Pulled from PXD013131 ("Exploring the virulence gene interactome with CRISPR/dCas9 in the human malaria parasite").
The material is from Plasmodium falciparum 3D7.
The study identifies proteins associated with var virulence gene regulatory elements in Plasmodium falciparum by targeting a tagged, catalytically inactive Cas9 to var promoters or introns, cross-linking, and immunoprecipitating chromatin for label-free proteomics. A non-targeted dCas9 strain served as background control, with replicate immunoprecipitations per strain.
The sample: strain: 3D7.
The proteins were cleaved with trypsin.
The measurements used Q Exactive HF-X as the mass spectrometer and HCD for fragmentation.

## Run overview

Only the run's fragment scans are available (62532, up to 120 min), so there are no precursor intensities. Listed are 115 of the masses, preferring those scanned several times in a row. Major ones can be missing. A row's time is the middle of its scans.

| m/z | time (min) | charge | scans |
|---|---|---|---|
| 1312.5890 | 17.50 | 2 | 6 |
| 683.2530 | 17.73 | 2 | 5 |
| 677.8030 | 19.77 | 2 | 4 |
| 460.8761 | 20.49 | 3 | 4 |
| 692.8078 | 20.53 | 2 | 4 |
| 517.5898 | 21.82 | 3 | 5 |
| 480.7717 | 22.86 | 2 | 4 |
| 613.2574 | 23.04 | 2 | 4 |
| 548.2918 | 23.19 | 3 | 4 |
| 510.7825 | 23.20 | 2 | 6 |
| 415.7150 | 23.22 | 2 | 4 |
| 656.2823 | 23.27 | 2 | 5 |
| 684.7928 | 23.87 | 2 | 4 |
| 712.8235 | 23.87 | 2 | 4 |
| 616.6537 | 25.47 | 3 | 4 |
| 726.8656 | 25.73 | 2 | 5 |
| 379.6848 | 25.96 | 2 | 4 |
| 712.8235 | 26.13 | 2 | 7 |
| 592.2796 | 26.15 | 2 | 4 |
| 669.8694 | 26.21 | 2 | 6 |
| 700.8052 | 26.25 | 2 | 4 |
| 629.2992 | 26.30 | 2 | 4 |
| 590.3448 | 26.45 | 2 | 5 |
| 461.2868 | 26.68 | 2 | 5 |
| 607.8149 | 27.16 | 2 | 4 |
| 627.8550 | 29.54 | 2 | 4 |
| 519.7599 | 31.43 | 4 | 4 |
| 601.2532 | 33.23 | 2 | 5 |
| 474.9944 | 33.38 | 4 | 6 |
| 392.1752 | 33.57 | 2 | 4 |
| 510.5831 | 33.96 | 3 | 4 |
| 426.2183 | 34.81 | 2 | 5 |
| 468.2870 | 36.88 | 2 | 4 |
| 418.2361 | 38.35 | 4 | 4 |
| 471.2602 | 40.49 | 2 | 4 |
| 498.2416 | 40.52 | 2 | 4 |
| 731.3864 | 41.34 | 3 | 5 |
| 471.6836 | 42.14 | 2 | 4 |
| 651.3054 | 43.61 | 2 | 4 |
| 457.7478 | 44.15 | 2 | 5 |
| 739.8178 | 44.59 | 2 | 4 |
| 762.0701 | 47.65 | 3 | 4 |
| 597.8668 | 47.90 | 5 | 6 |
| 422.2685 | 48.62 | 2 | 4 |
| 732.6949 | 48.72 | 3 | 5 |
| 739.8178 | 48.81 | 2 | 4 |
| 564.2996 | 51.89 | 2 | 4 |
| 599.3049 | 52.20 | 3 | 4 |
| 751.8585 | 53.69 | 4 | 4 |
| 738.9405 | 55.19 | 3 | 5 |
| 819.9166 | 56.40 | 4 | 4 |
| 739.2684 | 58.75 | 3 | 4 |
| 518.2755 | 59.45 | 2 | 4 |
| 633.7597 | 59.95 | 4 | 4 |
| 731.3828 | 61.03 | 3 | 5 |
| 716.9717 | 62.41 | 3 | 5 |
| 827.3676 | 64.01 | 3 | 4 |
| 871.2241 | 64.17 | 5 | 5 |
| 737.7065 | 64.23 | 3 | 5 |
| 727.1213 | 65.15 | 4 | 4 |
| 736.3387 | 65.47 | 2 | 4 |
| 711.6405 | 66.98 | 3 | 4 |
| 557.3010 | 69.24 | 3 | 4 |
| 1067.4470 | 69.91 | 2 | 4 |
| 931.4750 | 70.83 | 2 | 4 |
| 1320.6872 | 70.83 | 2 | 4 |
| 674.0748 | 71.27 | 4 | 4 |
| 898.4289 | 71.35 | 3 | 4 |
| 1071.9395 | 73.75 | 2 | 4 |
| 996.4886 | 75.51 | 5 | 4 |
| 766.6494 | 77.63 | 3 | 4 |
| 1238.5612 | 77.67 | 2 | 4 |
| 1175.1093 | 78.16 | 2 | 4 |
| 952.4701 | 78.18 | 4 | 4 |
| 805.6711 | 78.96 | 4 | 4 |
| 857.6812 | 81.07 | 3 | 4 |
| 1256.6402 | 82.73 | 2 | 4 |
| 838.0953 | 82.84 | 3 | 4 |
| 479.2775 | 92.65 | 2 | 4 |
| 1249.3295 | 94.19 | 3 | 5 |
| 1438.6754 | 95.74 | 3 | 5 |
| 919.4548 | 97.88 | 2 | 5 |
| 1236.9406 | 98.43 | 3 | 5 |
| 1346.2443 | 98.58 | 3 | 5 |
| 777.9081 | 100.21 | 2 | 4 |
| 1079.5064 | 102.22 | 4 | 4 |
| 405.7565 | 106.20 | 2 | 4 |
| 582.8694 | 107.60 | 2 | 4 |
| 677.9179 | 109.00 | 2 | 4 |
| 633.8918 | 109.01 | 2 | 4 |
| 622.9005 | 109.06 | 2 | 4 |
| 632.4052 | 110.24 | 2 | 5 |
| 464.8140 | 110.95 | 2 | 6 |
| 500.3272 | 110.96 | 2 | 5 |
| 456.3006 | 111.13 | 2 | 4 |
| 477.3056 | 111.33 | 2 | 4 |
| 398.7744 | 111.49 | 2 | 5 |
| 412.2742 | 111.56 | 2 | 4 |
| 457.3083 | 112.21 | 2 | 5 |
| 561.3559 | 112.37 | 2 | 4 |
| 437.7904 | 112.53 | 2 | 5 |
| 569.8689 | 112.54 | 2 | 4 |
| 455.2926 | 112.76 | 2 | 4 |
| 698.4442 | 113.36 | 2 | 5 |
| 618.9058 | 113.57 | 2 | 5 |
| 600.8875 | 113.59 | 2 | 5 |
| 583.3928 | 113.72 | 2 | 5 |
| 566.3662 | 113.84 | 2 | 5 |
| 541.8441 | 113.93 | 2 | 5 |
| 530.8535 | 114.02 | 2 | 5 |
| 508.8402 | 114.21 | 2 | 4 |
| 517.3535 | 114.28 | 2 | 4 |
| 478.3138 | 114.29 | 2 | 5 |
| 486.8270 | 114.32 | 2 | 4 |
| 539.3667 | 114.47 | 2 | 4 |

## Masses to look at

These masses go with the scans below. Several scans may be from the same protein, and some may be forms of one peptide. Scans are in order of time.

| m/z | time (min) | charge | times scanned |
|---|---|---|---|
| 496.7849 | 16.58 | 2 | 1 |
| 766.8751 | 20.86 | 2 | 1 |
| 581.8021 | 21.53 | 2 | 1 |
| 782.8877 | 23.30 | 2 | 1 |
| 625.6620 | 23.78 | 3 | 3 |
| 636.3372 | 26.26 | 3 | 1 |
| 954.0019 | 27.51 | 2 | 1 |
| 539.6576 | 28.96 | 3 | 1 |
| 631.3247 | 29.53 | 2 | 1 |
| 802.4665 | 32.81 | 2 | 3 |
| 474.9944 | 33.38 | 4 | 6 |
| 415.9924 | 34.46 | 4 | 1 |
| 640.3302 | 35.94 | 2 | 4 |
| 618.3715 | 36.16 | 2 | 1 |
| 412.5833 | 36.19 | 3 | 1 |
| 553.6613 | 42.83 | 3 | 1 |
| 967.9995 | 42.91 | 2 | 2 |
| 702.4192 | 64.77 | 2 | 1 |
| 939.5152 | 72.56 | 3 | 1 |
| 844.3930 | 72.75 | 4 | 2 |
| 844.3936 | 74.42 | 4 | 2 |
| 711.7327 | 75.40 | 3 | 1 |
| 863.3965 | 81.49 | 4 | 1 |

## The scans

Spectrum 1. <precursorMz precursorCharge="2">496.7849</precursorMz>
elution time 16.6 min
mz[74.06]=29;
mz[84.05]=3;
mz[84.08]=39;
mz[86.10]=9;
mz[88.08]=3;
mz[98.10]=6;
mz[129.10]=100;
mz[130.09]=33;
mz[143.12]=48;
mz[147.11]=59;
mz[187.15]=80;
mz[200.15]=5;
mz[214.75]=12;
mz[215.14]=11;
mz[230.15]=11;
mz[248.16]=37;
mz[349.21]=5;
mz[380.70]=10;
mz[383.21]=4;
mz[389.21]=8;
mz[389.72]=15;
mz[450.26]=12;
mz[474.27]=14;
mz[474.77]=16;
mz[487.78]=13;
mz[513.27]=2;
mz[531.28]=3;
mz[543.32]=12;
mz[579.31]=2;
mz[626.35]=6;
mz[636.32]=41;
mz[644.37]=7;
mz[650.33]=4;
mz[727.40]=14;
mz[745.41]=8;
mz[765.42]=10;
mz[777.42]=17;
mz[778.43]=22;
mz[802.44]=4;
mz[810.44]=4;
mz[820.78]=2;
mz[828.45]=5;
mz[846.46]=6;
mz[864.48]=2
Explained peaks:
  147.11 y(1) +K
  248.16 y(2) +T
  349.21 y(3) +T
  450.26 y(4) +T
  579.31 y(5) +E
  636.32 y(6) +G
  778.43 y(7) +K(me)
  389.72 y(7)++
  215.14 b(2) +TL
  543.32 b(5) +K(me)GE
  644.37 b(6) +T
  745.41 b(7) +T
  846.46 b(8) +T
  129.10 y(1)-H2O
  130.09 y(1)-NH3
  230.15 y(2)-H2O
  626.35 b(6)-H2O
  727.40 b(7)-H2O
  828.45 b(8)-H2O
  74.06 a(1)
  187.15 a(2)
  487.78 precursor-H2O++
  84.05 E-H2O immonium
  84.08 K-NH3 immonium
  86.10 L/I immonium
Peptide call: TLK(me)GETTTK - 0.90

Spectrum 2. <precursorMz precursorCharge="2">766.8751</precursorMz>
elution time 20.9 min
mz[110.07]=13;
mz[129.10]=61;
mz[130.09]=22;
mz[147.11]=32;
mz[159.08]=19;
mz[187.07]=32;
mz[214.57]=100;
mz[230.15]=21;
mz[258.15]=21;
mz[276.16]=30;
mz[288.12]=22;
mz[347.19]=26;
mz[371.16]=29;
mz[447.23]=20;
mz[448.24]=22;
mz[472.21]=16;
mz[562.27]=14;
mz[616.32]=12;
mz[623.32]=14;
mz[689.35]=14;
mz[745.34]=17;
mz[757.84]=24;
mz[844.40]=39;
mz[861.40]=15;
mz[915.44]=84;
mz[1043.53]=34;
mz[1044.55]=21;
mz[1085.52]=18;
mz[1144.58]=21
Explained peaks:
  147.11 y(1) +K
  276.16 y(2) +E
  347.19 y(3) +A
  448.24 y(4) +T
  745.34 y(7) +D(-h2o)AE
  844.40 y(8) +V
  915.44 y(9) +A
  1043.53 y(10) +K
  1144.58 y(11) +T
  623.32 y(12)++ +T
  187.07 b(2) +GE
  288.12 b(3) +T
  689.35 b(7)
  1085.52 b(11)
  129.10 y(1)-H2O
  130.09 y(1)-NH3
  258.15 y(2)-H2O
  371.16 b(4)-H2O
  472.21 b(5)-H2O
  159.08 a(2)
  230.15 internal TK
Peptide call: GETTTKAVD(-h2o)AETAEK - 0.60; or GETTTKAVDAE(-h2o)TAEK - 0.30
The site of the modification is ambiguous.

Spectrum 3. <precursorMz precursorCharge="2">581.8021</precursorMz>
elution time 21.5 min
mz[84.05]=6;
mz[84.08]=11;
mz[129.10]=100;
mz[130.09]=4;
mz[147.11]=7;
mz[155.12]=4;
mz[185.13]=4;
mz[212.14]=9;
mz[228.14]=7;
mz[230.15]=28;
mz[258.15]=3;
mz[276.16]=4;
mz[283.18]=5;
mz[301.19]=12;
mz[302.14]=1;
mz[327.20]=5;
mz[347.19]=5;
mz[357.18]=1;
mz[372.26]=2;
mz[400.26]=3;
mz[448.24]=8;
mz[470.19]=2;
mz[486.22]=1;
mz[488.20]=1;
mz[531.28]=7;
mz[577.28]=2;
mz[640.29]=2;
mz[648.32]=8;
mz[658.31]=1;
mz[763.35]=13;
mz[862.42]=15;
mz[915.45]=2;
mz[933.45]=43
Explained peaks:
  147.11 y(1) +K
  276.16 y(2) +E
  347.19 y(3) +A
  448.24 y(4) +T
  577.28 y(5) +E
  648.32 y(6) +A
  763.35 y(7) +D
  862.42 y(8) +V
  933.45 y(9) +A
  531.28 y(10)++ +K
  230.15 b(2) +TK
  301.19 b(3) +A
  400.26 b(4) +V
  258.15 b(5)++ +D
  129.10 y(1)-H2O
  130.09 y(1)-NH3
  915.45 y(9)-H2O
  212.14 b(2)-H2O
  283.18 b(3)-H2O
  372.26 a(4)
  302.14 internal AET
  357.18 internal AVDA
  84.05 E-H2O immonium
  84.08 K-NH3 immonium
Peptide call: TKAVDAETAEK - 0.99

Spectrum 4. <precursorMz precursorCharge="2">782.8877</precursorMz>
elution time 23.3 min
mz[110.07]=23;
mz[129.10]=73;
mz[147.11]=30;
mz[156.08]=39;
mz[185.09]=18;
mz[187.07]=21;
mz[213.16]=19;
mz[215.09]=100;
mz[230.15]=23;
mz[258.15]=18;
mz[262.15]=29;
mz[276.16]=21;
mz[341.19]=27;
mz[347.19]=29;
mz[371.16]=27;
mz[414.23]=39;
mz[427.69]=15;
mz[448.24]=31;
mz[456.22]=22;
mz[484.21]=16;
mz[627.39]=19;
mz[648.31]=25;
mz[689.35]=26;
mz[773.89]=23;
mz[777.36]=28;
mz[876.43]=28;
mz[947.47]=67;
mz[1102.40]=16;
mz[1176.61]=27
Explained peaks: nothing assigned
Peptide call: no peptide assigned

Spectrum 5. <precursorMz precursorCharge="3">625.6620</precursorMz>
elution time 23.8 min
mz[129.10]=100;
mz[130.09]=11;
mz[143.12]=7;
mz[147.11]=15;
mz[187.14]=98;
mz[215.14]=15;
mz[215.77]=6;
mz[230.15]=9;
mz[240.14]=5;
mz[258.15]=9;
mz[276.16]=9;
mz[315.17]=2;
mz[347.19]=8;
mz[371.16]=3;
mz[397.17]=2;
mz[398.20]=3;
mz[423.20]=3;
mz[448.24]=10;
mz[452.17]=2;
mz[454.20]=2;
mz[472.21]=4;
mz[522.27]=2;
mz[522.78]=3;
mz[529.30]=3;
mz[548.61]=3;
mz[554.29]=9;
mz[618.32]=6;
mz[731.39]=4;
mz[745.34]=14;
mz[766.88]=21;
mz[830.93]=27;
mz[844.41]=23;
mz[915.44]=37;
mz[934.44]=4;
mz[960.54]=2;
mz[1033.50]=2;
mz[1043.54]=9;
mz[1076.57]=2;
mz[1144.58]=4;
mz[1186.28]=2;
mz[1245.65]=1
Relative to scan 3, the neutral mass is about 712.37 Da heavier. The peaks in common include scan 3's y(1), y(2), y(3) and y(4).
Explained peaks:
  147.11 y(1) +K
  276.16 y(2) +E
  347.19 y(3) +A
  448.24 y(4) +T
  745.34 y(7) +D(-h2o)AE
  844.41 y(8) +V
  915.44 y(9) +A
  1043.54 y(10) +K
  522.27 y(10)++
  1144.58 y(11) +T
  766.88 y(15)++
  830.93 y(16)++ +K
  554.29 y(16)+++
  215.14 b(2) +TL
  529.30 b(5) +KGE
  731.39 b(7) +TT
  960.54 b(9) +TK
  129.10 y(1)-H2O
  130.09 y(1)-NH3
  258.15 y(2)-H2O
  187.14 a(2)
  230.15 internal TK
  315.17 internal KGE
  397.17 internal VD(-h2o)AE
Peptide call: TLKGETTTKAVD(-h2o)AETAEK - 0.55; or TLKGETTTKAVDAE(-h2o)TAEK - 0.30
The site of the modification is ambiguous.

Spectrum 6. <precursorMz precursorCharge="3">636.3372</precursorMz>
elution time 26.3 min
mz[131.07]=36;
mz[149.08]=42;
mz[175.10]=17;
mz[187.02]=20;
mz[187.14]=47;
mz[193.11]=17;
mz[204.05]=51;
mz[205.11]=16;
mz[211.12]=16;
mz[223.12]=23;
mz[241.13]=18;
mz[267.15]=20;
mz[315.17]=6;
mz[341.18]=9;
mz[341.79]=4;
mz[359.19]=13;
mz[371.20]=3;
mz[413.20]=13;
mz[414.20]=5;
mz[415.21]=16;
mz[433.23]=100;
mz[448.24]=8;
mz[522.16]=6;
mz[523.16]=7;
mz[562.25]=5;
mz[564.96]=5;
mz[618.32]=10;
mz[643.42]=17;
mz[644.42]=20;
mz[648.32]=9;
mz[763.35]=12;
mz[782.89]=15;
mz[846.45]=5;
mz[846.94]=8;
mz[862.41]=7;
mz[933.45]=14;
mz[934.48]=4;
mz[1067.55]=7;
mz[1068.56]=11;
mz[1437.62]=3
Explained peaks:
  448.24 y(4)
  648.32 y(6) +AE
  763.35 y(7) +D
  862.41 y(8) +V
  933.45 y(9) +A
  782.89 y(15)++
  846.94 y(16)++ +K
  564.96 y(16)+++
  846.45 b(8)
  415.21 b(8)-NH3++
  187.14 a(2)
Peptide call: TLKGE(me)TTTKAVDAETAEK - 0.25; or TLKGETTTK(me)AVDAETAEK - 0.10
The site of the modification is ambiguous.

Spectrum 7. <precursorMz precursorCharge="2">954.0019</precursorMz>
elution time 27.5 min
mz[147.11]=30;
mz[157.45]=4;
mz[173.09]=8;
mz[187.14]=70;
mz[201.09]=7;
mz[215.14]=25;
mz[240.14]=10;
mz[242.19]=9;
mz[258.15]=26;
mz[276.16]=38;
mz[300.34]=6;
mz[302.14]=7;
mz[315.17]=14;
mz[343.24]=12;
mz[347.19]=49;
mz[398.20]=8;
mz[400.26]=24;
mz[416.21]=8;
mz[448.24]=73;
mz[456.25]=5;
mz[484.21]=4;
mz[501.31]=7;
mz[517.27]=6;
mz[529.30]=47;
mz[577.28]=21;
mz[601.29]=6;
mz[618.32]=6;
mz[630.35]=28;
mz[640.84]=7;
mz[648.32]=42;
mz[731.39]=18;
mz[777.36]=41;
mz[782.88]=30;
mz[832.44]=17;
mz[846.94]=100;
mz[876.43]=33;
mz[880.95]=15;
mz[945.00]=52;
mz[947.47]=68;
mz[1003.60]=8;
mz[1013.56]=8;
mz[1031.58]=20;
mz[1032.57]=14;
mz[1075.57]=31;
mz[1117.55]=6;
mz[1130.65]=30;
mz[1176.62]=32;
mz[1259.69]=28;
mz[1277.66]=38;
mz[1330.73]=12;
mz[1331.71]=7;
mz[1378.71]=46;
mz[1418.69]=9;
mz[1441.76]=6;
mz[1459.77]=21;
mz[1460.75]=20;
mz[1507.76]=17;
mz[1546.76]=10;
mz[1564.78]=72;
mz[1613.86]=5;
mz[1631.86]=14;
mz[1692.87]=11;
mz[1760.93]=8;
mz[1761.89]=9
Explained peaks: nothing assigned
Peptide call: not identified

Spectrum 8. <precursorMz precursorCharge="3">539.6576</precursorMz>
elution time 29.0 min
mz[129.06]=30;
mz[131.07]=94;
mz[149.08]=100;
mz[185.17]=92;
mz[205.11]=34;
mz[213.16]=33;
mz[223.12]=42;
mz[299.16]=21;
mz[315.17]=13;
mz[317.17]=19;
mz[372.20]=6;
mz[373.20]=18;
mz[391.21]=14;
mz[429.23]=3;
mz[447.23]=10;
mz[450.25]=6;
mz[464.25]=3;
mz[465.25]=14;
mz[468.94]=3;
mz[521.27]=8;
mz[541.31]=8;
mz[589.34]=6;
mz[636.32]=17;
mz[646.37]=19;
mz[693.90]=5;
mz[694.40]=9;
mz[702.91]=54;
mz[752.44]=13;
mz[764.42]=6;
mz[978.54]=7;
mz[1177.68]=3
Explained peaks:
  450.25 y(4)
  636.32 y(6) +GE
  764.42 y(7) +K
  978.54 y(9) +TL
  1177.68 y(11) +GK(me)
  589.34 y(11)++
  646.37 y(12)++ +N
  702.91 y(13)++ +I
  468.94 y(13)+++
  752.44 y(14)++ +V
  213.16 b(2) +LV
  693.90 y(13)-H2O++
  694.40 y(13)-NH3++
  185.17 a(2)
  315.17 internal KGE
Peptide call: LVINGK(me)TLKGETTTK - 0.85

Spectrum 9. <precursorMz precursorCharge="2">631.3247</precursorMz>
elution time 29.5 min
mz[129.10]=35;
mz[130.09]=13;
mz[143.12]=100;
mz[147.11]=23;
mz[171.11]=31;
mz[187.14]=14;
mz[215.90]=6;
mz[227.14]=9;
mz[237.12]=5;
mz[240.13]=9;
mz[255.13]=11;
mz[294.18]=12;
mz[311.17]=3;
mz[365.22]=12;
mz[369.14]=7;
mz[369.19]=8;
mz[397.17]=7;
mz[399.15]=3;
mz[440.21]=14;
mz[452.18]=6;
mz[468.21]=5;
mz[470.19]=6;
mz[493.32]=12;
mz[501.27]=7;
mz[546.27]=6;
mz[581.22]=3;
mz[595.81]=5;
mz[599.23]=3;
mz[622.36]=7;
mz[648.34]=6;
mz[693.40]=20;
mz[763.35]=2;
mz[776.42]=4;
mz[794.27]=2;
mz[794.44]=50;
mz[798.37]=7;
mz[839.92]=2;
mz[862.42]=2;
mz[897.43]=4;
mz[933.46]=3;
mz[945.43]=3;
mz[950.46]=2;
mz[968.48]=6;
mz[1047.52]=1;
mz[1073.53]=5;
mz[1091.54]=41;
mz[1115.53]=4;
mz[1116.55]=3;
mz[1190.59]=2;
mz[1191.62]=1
Explained peaks:
  147.11 y(1) +K
  294.18 y(2) +F
  365.22 y(3) +A
  493.32 y(4) +K
  622.36 y(5) +E
  693.40 y(6) +A
  794.44 y(7) +T
  1091.54 y(10) +D(-h2o)AE
  546.27 y(10)++
  595.81 y(11)++ +V
  171.11 b(2) +AV
  468.21 b(5) +D(-h2o)AE
  897.43 b(9)
  129.10 y(1)-H2O
  130.09 y(1)-NH3
  1073.53 y(10)-H2O
  440.21 b(9)-H2O++
  950.46 b(10)-H2O
  143.12 a(2)
  240.13 a(3)
  397.17 internal VD(-h2o)AE
  399.15 internal D(-h2o)AET
Peptide call: AVD(-h2o)AETAEKAFK - 0.55; or AVDAE(-h2o)TAEKAFK - 0.30
The site of the modification is ambiguous.

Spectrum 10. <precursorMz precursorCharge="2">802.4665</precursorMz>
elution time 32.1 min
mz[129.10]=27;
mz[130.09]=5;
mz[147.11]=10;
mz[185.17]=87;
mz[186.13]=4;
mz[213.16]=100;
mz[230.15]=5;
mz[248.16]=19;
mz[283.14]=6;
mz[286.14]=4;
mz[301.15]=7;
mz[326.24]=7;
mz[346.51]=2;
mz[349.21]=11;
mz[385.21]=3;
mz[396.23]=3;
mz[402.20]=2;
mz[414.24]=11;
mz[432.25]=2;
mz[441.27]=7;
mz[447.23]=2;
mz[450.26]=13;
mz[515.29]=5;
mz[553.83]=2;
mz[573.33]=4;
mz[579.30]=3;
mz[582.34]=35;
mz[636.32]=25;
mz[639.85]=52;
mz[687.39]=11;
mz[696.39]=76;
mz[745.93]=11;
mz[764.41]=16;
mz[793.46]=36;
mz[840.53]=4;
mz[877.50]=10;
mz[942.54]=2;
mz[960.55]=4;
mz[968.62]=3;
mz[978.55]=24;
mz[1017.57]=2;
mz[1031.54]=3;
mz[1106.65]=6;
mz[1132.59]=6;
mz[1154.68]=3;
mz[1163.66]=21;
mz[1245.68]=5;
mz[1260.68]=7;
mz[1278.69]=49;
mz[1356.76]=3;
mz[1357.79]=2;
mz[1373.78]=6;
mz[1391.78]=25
Against scan 8, this peptide measures about 13.03 Da lighter. Shared peaks include that scan's b(2), y(4), y(6), y(7) and y(9). Moved by the same mass, divided by the ion's charge: that scan's y(12)++ to 639.85, y(13)++ to 696.39, y(14)++ to 745.93.
Explained peaks:
  147.11 y(1) +K
  248.16 y(2) +T
  349.21 y(3) +T
  450.26 y(4) +T
  579.30 y(5) +E
  636.32 y(6) +G
  764.41 y(7) +K
  877.50 y(8) +L
  978.55 y(9) +T
  553.83 y(10)++ +K
  1163.66 y(11) +G
  582.34 y(11)++
  1278.69 y(12) +N(deam)
  639.85 y(12)++
  1391.78 y(13) +I
  696.39 y(13)++
  745.93 y(14)++ +V
  213.16 b(2) +LV
  326.24 b(3) +I
  441.27 b(4) +N(deam)
  840.53 b(8)
  968.62 b(9) +K
  1154.68 b(11) +GE
  129.10 y(1)-H2O
  130.09 y(1)-NH3
  230.15 y(2)-H2O
  573.33 y(11)-H2O++
  1260.68 y(12)-H2O
  1373.78 y(13)-H2O
  687.39 y(13)-H2O++
  185.17 a(2)
  793.46 precursor-H2O++
  186.13 internal GK
  286.14 internal IN(deam)G
  301.15 internal N(deam)GK
  402.20 internal N(deam)GKT
  414.24 internal IN(deam)GK
Peptide call: LVIN(deam)GKTLKGETTTK - 0.99

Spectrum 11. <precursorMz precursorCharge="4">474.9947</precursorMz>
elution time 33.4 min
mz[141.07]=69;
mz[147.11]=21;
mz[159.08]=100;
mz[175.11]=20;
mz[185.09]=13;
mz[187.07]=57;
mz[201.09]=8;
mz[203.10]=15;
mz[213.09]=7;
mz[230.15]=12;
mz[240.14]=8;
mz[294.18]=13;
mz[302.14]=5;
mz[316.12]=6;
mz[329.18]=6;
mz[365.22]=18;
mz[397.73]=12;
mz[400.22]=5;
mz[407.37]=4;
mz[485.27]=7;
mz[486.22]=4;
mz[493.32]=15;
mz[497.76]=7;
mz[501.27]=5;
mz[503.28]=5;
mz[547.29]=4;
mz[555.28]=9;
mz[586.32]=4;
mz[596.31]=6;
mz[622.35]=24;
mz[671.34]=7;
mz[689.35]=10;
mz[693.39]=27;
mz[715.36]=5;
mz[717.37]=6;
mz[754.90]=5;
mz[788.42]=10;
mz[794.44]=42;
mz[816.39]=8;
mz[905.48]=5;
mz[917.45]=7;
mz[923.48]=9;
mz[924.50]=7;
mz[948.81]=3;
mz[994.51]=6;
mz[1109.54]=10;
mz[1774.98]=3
Explained peaks:
  147.11 y(1) +K
  294.18 y(2) +F
  365.22 y(3) +A
  493.32 y(4) +K
  622.35 y(5) +E
  693.39 y(6) +A
  794.44 y(7) +T
  397.73 y(7)++
  923.48 y(8) +E
  994.51 y(9) +A
  497.76 y(9)++
  1109.54 y(10) +D
  555.28 y(10)++
  754.90 y(14)++
  187.07 b(2) +GE
  689.35 b(7)
  788.42 b(8) +V
  905.48 y(8)-H2O
  671.34 b(7)-H2O
  159.08 a(2)
  175.11 internal TT-CO
  185.09 internal TT-H2O
  201.09 internal AE
  203.10 internal TT
  230.15 internal TK
  302.14 internal AET
  316.12 internal DAE
  329.18 internal AEK
  400.22 internal AEKA
Peptide call: GETTTKAVDAETAEKAFK - 0.99

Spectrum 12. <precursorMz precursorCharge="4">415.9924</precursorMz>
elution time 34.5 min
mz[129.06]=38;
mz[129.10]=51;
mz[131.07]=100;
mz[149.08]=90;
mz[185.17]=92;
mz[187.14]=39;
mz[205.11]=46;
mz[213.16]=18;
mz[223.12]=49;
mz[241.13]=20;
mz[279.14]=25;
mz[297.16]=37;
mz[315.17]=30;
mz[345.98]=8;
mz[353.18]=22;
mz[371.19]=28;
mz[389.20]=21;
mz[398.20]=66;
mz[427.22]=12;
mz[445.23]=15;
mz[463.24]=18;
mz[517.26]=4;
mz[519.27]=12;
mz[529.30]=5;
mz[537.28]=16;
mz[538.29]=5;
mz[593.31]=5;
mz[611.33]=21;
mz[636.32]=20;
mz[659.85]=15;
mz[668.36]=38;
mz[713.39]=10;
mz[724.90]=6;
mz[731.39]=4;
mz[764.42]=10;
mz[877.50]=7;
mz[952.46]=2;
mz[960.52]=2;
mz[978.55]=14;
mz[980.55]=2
Against scan 8, the neutral mass is about 43.99 Da heavier. Recurring here: that scan's b(2), y(6), y(7) and y(9). Moved by the same mass, divided by the ion's charge: scan 8's y(12)++ to 668.36, y(13)++ to 724.90.
Explained peaks:
  636.32 y(6)
  764.42 y(7) +K
  877.50 y(8) +L
  978.55 y(9) +T
  668.36 y(12)++ +NGK(cm)
  724.90 y(13)++ +I
  213.16 b(2) +LV
  129.10 y(1)-H2O
  659.85 y(12)-NH3++
  185.17 a(2)
  297.16 internal KGE-H2O
  315.17 internal KGE
Peptide call: LVINGK(cm)TLKGETTTK - 0.70

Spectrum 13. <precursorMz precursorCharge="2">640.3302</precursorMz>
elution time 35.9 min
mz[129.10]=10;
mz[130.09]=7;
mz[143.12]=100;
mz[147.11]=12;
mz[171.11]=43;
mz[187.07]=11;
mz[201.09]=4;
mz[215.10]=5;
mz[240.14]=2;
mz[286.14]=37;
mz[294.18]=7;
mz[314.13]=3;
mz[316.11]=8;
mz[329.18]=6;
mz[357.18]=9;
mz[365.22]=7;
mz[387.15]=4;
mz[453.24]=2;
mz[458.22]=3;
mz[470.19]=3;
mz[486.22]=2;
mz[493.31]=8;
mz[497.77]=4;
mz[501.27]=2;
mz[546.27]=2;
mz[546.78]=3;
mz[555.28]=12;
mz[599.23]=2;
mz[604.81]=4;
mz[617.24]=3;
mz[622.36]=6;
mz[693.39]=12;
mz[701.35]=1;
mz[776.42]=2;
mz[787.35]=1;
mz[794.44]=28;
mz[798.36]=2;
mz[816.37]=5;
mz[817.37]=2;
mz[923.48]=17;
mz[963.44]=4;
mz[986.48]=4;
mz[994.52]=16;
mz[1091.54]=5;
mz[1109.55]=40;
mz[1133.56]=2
Relative to scan 11, the neutral mass is about 617.30 Da lighter. Shared peaks include that scan's y(5), y(6), y(7), y(8), y(9), y(9)++, y(10) and y(10)++. Moved by the same mass: that scan's b(8) to 171.11 (b(2) here).
Explained peaks:
  147.11 y(1) +K
  294.18 y(2) +F
  365.22 y(3) +A
  493.31 y(4) +K
  622.36 y(5) +E
  693.39 y(6) +A
  794.44 y(7) +T
  923.48 y(8) +E
  994.52 y(9) +A
  497.77 y(9)++
  1109.55 y(10) +D
  555.28 y(10)++
  604.81 y(11)++ +V
  171.11 b(2) +AV
  286.14 b(3) +D
  357.18 b(4) +A
  486.22 b(5) +E
  787.35 b(8) +TAE
  458.22 b(9)++ +K
  986.48 b(10) +A
  1133.56 b(11) +F
  129.10 y(1)-H2O
  130.09 y(1)-NH3
  776.42 y(7)-H2O
  453.24 y(8)-H2O++
  1091.54 y(10)-H2O
  546.27 y(10)-H2O++
  143.12 a(2)
  329.18 a(4)
  187.07 internal DA
  201.09 internal AE
  215.10 internal VD
  316.11 internal DAE
Peptide call: AVDAETAEKAFK - 0.99

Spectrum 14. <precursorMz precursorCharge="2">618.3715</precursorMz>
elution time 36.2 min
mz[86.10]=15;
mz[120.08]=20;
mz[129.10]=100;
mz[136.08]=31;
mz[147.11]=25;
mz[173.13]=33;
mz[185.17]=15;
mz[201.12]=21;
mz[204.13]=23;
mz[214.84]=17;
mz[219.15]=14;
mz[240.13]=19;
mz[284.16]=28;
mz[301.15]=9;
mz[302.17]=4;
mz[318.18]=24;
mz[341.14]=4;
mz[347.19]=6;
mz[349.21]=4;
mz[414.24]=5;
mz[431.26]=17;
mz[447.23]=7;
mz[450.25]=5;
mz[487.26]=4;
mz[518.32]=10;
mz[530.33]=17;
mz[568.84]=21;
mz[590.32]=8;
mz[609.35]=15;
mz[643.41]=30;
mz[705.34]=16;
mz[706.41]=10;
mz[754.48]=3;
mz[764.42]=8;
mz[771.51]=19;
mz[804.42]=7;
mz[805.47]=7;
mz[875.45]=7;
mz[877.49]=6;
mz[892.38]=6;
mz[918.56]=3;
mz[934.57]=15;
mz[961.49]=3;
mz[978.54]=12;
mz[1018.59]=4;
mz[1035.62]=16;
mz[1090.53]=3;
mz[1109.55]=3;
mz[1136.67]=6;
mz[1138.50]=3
Explained peaks:
  147.11 y(1) +K
  204.13 y(2) +G
  318.18 y(3) +N
  431.26 y(4) +I
  530.33 y(5) +V
  643.41 y(6) +L
  771.51 y(7) +K
  934.57 y(8) +Y
  1035.62 y(9) +T
  518.32 y(9)++
  1136.67 y(10) +T
  568.84 y(10)++
  201.12 b(2) +VT
  302.17 b(3) +T
  706.41 b(6) +YKL
  918.56 b(8) +VI
  129.10 y(1)-H2O
  301.15 y(3)-NH3
  414.24 y(4)-NH3
  754.48 y(7)-NH3
  1018.59 y(9)-NH3
  284.16 b(3)-H2O
  447.23 b(4)-H2O
  173.13 a(2)
  86.10 L/I immonium
  136.08 Y immonium
Peptide call: VTTYKLVINGK - 0.99

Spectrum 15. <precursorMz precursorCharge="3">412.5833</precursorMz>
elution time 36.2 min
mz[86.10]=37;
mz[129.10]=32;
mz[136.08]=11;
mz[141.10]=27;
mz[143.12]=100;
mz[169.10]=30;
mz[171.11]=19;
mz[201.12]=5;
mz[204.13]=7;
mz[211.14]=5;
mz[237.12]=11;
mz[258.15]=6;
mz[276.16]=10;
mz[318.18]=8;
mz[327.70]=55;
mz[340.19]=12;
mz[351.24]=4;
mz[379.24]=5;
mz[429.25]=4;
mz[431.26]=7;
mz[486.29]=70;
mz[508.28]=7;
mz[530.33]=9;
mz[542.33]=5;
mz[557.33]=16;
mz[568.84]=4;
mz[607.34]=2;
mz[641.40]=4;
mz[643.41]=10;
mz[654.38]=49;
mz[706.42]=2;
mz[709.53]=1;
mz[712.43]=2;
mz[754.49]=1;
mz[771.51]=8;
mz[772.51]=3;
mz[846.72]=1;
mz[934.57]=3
Same neutral mass as scan 14, at another charge and at about the same time. Recurring here: that scan's y(2), y(3), y(4), y(5), y(6), y(7), y(8) and y(10)++.
Explained peaks:
  204.13 y(2) +GK
  318.18 y(3) +N
  431.26 y(4) +I
  530.33 y(5) +V
  643.41 y(6) +L
  771.51 y(7) +K
  934.57 y(8) +Y
  568.84 y(10)++ +TT
  201.12 b(2) +VT
  706.42 b(6)
  129.10 y(1)-H2O
  754.49 y(7)-NH3
  86.10 L/I immonium
  136.08 Y immonium
Peptide call: VTTYKLVINGK - 0.99

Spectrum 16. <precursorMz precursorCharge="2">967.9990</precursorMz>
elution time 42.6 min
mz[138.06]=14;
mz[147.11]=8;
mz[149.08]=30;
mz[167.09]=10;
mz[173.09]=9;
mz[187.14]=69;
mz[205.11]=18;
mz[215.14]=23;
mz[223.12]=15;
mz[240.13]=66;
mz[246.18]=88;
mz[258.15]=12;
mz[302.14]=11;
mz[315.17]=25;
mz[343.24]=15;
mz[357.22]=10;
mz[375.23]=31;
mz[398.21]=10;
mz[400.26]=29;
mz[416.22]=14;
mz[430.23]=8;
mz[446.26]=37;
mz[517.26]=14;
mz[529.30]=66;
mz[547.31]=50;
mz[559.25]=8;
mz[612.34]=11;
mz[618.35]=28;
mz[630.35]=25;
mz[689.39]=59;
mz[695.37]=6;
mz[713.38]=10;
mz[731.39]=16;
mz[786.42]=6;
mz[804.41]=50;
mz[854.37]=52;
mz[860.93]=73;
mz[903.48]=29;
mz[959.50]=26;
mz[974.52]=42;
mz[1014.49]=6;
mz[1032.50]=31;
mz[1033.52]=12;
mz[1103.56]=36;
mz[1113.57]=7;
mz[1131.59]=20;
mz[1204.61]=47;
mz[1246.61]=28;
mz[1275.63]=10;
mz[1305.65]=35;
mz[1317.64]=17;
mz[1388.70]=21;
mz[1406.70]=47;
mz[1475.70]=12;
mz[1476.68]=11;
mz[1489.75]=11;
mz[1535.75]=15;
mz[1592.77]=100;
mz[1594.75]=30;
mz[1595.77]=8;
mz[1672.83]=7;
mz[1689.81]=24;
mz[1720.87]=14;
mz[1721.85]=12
Explained peaks:
  147.11 y(1) +K
  1103.56 y(10)
  1204.61 y(11) +T
  1305.65 y(12) +T
  1406.70 y(13) +T
  1535.75 y(14) +E
  1592.77 y(15) +G
  1720.87 y(16) +K
  860.93 y(16)++
  215.14 b(2) +TL
  343.24 b(3) +K
  400.26 b(4) +G
  529.30 b(5) +E
  630.35 b(6) +T
  731.39 b(7) +T
  258.15 y(2)-H2O
  430.23 y(4)-H2O
  1388.70 y(13)-H2O
  612.34 b(6)-H2O
  713.38 b(7)-H2O
  187.14 a(2)
  959.50 precursor-NH3++
  173.09 internal TA
  302.14 internal AET
  315.17 internal KGE
  416.22 internal KGET
Peptide call: TLKGETTTK(ac)AVDAETAEK - 0.35

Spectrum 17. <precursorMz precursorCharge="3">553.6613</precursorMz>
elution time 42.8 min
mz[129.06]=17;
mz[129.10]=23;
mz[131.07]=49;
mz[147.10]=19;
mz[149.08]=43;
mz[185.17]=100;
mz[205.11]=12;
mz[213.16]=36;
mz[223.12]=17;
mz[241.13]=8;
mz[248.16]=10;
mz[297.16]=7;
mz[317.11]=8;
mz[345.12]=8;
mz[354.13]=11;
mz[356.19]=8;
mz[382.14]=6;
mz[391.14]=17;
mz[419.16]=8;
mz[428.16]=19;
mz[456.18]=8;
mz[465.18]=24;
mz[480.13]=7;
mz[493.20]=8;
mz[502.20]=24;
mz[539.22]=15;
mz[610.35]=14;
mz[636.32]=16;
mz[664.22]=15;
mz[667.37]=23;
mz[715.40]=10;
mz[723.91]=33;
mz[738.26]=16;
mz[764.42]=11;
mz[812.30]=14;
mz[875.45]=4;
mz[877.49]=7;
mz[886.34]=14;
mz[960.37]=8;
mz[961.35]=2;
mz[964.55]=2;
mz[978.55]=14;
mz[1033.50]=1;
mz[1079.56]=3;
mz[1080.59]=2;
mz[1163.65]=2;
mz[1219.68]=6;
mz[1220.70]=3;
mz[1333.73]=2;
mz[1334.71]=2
Against scan 8, the neutral mass is about 42.01 Da heavier. The peaks in common include scan 8's b(2), y(6), y(7) and y(9). Shifted by that mass, divided by the ion's charge: that scan's y(11) to 1219.68, y(11)++ to 610.35, y(12)++ to 667.37, y(13)++ to 723.91.
Explained peaks:
  248.16 y(2) +TK
  636.32 y(6)
  764.42 y(7) +K
  877.49 y(8) +L
  978.55 y(9) +T
  1219.68 y(11) +GK(prop)
  610.35 y(11)++
  1333.73 y(12) +N
  667.37 y(12)++
  723.91 y(13)++ +I
  213.16 b(2) +LV
  129.10 y(1)-H2O
  715.40 y(13)-NH3++
  185.17 a(2)
  356.19 internal NGK(prop)
Peptide call: LVINGK(prop)TLKGETTTK - 0.90

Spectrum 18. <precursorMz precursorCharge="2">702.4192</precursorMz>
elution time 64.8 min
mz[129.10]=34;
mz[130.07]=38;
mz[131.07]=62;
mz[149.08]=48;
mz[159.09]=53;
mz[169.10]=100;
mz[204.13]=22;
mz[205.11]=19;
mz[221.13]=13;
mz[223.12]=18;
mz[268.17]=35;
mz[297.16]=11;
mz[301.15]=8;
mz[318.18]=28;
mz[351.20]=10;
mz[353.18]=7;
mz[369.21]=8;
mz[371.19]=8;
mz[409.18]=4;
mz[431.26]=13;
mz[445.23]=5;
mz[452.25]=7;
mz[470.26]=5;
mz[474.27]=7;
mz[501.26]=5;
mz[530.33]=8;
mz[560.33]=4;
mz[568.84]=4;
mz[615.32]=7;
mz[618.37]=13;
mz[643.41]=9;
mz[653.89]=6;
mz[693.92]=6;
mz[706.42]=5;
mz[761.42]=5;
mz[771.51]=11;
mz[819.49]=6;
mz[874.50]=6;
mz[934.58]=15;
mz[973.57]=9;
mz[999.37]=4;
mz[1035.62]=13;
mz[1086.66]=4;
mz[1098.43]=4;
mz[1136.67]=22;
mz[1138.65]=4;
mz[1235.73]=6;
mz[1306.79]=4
Against scan 14, this peptide measures about 168.10 Da heavier. The peaks in common include scan 14's y(4), y(5), y(6), y(7), y(8), y(9), y(10) and y(10)++. Shifted by that mass: that scan's b(2) to 369.21 (b(4) here), b(3) to 470.26 (b(5) here), b(6) to 874.50 (b(8) here), b(8) to 1086.66 (b(10) here).
Explained peaks:
  204.13 y(2) +GK
  318.18 y(3) +N
  431.26 y(4) +I
  530.33 y(5) +V
  643.41 y(6) +L
  771.51 y(7) +K
  934.58 y(8) +Y
  1035.62 y(9) +T
  1136.67 y(10) +T
  568.84 y(10)++
  1235.73 y(11) +V
  618.37 y(11)++
  1306.79 y(12) +A
  653.89 y(12)++
  169.10 b(2) +PA
  268.17 b(3) +V
  369.21 b(4) +T
  470.26 b(5) +T
  761.42 b(7) +YK
  874.50 b(8) +L
  973.57 b(9) +V
  1086.66 b(10) +I
  129.10 y(1)-H2O
  301.15 y(3)-NH3
  560.33 y(10)-NH3++
  351.20 b(4)-H2O
  452.25 b(5)-H2O
  615.32 b(6)-H2O
  693.92 precursor-NH3++
Peptide call: PAVTTYKLVINGK - 0.99

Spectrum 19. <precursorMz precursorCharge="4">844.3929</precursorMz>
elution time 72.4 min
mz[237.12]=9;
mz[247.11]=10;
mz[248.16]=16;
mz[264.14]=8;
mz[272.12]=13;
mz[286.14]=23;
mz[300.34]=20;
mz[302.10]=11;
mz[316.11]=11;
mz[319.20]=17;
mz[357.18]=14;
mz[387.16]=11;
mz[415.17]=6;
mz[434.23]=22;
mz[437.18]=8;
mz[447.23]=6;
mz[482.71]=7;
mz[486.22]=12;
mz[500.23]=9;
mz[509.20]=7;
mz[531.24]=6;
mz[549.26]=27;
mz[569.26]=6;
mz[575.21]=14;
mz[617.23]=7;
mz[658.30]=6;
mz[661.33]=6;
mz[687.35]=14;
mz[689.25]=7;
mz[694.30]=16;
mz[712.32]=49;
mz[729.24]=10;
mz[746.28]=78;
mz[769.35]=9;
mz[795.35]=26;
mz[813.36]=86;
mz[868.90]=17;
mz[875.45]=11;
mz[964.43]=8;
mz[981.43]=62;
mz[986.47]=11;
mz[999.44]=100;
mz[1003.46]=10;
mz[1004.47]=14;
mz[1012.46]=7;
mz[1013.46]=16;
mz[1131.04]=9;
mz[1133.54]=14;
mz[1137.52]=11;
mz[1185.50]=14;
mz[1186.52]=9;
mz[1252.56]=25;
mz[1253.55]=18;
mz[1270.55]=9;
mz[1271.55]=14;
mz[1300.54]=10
Explained peaks: nothing assigned
Peptide call: unidentified

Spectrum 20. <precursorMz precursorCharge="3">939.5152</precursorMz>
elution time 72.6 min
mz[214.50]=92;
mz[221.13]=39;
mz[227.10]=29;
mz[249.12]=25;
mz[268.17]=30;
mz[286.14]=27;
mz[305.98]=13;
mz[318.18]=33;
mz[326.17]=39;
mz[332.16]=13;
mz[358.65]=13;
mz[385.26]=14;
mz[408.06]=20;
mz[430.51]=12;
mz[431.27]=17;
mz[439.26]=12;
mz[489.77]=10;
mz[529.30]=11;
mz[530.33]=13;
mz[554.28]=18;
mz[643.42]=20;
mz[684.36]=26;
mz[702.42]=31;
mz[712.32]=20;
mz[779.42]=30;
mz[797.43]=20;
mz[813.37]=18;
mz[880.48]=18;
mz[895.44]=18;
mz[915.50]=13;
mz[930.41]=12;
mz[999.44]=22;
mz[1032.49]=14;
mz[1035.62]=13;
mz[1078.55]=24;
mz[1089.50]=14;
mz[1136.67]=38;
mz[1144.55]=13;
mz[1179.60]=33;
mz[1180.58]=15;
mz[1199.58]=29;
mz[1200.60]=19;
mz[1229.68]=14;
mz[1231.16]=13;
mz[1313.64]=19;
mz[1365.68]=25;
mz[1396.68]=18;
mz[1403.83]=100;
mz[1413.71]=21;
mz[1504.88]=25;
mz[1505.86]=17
Compared with scan 18, the neutral mass is about 1412.70 Da heavier. Shared peaks include that scan's y(3), y(4), y(5), y(6), y(9) and y(10).
Explained peaks:
  318.18 y(3) +NGK
  431.27 y(4) +I
  530.33 y(5) +V
  643.42 y(6) +L
  1035.62 y(9) +TYK
  1136.67 y(10) +T
  1403.83 y(13) +PAV
  702.42 y(13)++
  1504.88 y(14) +T
  1229.68 y(23)++
  684.36 b(6)
  797.43 b(7) +I
  1199.58 b(11)
  1413.71 b(13) +LT
  779.42 b(7)-H2O
  895.44 b(8)-NH3
  1396.68 b(13)-NH3
  1078.55 b(20)-H2O++
  227.10 internal PE
  268.17 internal PAV
  326.17 internal PEV
  439.26 internal PEVI
  554.28 internal PEVID
Peptide call: TEKPEVIDASELTPAVTTYKLVINGK - 0.90

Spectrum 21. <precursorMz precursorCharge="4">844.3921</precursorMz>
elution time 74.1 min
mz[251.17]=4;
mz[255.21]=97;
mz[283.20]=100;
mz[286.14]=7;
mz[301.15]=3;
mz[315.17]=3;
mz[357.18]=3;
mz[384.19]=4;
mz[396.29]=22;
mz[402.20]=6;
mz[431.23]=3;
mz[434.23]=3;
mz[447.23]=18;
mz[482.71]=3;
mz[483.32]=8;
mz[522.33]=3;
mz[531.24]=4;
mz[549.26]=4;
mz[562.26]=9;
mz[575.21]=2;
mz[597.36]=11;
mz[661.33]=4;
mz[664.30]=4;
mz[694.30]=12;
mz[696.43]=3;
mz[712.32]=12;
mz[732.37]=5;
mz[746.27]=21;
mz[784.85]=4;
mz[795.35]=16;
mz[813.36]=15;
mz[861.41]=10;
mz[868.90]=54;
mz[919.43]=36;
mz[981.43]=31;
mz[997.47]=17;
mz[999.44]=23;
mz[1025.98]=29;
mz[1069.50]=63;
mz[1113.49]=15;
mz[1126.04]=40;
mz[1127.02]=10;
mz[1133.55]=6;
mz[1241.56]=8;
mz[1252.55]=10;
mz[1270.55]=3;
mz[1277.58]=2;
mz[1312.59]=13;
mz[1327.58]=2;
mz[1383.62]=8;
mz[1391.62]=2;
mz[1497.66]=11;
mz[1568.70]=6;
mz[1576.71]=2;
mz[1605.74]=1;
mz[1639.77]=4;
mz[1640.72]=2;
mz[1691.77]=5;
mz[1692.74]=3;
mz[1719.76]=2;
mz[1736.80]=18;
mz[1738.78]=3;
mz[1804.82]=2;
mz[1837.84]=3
Explained peaks: nothing assigned
Peptide call: no reliable match

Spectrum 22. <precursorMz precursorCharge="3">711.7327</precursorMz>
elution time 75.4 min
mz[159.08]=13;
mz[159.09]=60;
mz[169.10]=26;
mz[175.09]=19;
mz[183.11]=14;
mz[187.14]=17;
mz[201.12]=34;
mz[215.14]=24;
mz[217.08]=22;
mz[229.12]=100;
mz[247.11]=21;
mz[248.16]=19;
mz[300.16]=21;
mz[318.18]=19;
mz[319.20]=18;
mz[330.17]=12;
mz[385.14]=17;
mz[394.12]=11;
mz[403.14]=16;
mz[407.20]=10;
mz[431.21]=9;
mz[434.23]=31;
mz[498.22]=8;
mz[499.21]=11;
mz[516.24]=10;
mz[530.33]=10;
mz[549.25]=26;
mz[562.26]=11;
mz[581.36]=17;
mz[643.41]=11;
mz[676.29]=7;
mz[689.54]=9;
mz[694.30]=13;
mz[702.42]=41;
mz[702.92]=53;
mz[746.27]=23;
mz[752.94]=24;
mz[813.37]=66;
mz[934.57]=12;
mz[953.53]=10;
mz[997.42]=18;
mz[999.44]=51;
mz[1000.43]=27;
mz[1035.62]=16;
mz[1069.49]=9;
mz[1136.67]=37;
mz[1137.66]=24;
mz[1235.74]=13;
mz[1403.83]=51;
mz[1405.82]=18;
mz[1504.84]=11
Against scan 20, this peptide measures about 683.35 Da lighter. Shared peaks include scan 20's y(3), y(5), y(6), y(9), y(10), y(13) and y(13)++. Shifted by that mass: scan 20's b(11) to 516.24 (b(5) here).
Explained peaks:
  318.18 y(3) +NGK
  530.33 y(5) +VI
  643.41 y(6) +L
  934.57 y(8) +YK
  1035.62 y(9) +T
  1136.67 y(10) +T
  1235.74 y(11) +V
  1403.83 y(13) +PA
  702.42 y(13)++
  752.94 y(14)++ +T
  229.12 b(2) +ID
  300.16 b(3) +A
  516.24 b(5) +SE
  498.22 b(5)-H2O
  201.12 a(2)
  330.17 internal SEL
  403.14 internal DASE
  702.92 y(13)++ isotope
Peptide call: IDASELTPAVTTYKLVINGK - 0.99

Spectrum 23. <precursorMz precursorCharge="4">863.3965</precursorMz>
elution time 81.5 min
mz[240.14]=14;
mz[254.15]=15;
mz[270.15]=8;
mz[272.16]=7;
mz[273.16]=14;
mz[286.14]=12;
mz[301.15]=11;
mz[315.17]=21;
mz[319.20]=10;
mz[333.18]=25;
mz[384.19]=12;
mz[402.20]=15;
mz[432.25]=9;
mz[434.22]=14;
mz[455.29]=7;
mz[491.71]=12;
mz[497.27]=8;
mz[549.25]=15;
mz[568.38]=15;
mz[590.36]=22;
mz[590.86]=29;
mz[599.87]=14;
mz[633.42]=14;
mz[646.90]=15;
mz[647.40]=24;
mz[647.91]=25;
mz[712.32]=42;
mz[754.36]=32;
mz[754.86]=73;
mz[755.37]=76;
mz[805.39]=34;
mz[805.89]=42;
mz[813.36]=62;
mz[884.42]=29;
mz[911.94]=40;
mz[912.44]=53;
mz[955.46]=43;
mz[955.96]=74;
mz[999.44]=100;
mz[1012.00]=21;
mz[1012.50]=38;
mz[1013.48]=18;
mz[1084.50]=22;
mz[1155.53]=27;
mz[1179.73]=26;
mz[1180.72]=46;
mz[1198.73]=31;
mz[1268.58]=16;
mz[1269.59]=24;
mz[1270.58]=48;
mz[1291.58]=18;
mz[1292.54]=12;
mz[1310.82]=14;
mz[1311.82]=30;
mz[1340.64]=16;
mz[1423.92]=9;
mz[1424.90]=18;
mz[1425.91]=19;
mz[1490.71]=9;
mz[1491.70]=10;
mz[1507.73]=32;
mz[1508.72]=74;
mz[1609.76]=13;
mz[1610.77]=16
Explained peaks:
  319.20 y(3) +ATK
  434.22 y(4) +D
  549.25 y(5) +D
  712.32 y(6) +Y
  813.36 y(7) +T
  999.44 y(8) +W
  1155.53 y(10) +GV
  1270.58 y(11) +D
  1268.58 y(22)++
  286.14 b(3) +AVD
  1610.77 b(14)
  805.89 b(14)++
  955.96 b(17)++ +AND
  491.71 y(8)-NH3++
Peptide call: AVDAETAEKAFK(cm)QYANDNGVDGVWTYDDATK - 0.25; or AVDAETAEK(cm)AFKQYANDNGVDGVWTYDDATK - 0.10
The site of the modification is ambiguous.

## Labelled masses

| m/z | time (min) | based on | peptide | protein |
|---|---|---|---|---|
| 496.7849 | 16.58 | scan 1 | TLK(me)GETTTK | spg of Streptococcus sp., a contaminant |
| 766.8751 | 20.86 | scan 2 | GETTTKAVD(-h2o)AETAEK (site uncertain) | spg of Streptococcus sp., a contaminant |
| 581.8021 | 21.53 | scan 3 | TKAVDAETAEK | spg of Streptococcus sp., a contaminant |
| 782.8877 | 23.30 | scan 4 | unassigned | - |
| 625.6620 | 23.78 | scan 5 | TLKGETTTKAVD(-h2o)AETAEK (site uncertain) | spg of Streptococcus sp., a contaminant |
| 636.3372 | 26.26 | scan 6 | TLKGE(me)TTTKAVDAETAEK (only a guess) | spg of Streptococcus sp., a contaminant, if the peptide is right |
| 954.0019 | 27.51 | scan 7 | unassigned | - |
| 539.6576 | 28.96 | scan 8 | LVINGK(me)TLKGETTTK | spg of Streptococcus sp., a contaminant |
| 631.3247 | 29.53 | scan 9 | AVD(-h2o)AETAEKAFK (site uncertain) | spg of Streptococcus sp., a contaminant |
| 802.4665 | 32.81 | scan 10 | LVIN(deam)GKTLKGETTTK | spg of Streptococcus sp., a contaminant |
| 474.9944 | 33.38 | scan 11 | GETTTKAVDAETAEKAFK | spg of Streptococcus sp., a contaminant |
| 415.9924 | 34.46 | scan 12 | LVINGK(cm)TLKGETTTK (uncertain) | spg of Streptococcus sp., a contaminant, if the peptide is right |
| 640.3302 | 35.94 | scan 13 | AVDAETAEKAFK | spg of Streptococcus sp., a contaminant |
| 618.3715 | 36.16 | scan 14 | VTTYKLVINGK | spg of Streptococcus sp., a contaminant |
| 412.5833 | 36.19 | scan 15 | VTTYKLVINGK | spg of Streptococcus sp., a contaminant |
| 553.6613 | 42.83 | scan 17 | LVINGK(prop)TLKGETTTK | spg of Streptococcus sp., a contaminant |
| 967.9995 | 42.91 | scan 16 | TLKGETTTK(ac)AVDAETAEK (only a guess) | spg of Streptococcus sp., a contaminant, if the peptide is right |
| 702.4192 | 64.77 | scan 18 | PAVTTYKLVINGK | spg of Streptococcus sp., a contaminant |
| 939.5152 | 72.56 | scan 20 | TEKPEVIDASELTPAVTTYKLVINGK | spg of Streptococcus sp., a contaminant |
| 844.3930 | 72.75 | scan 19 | unassigned | - |
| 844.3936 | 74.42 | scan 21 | unassigned | - |
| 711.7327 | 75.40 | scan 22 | IDASELTPAVTTYKLVINGK | spg of Streptococcus sp., a contaminant |
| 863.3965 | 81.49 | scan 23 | AVDAETAEKAFK(cm)QYANDNGVDGVWTYDDATK (only a guess) | spg of Streptococcus sp., a contaminant, if the peptide is right |

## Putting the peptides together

- Scans 1, 2, 3, 5, 8, 9, 10, 11, 13, 14, 15, 17, 18, 20 and 22: 11 peptides of Immunoglobulin G-binding protein G (spg, P06654, Streptococcus sp.), a common contaminant. These scans cover residues 281-327 of its 448 residues. Scans 6, 12, 16 and 23 may belong here too.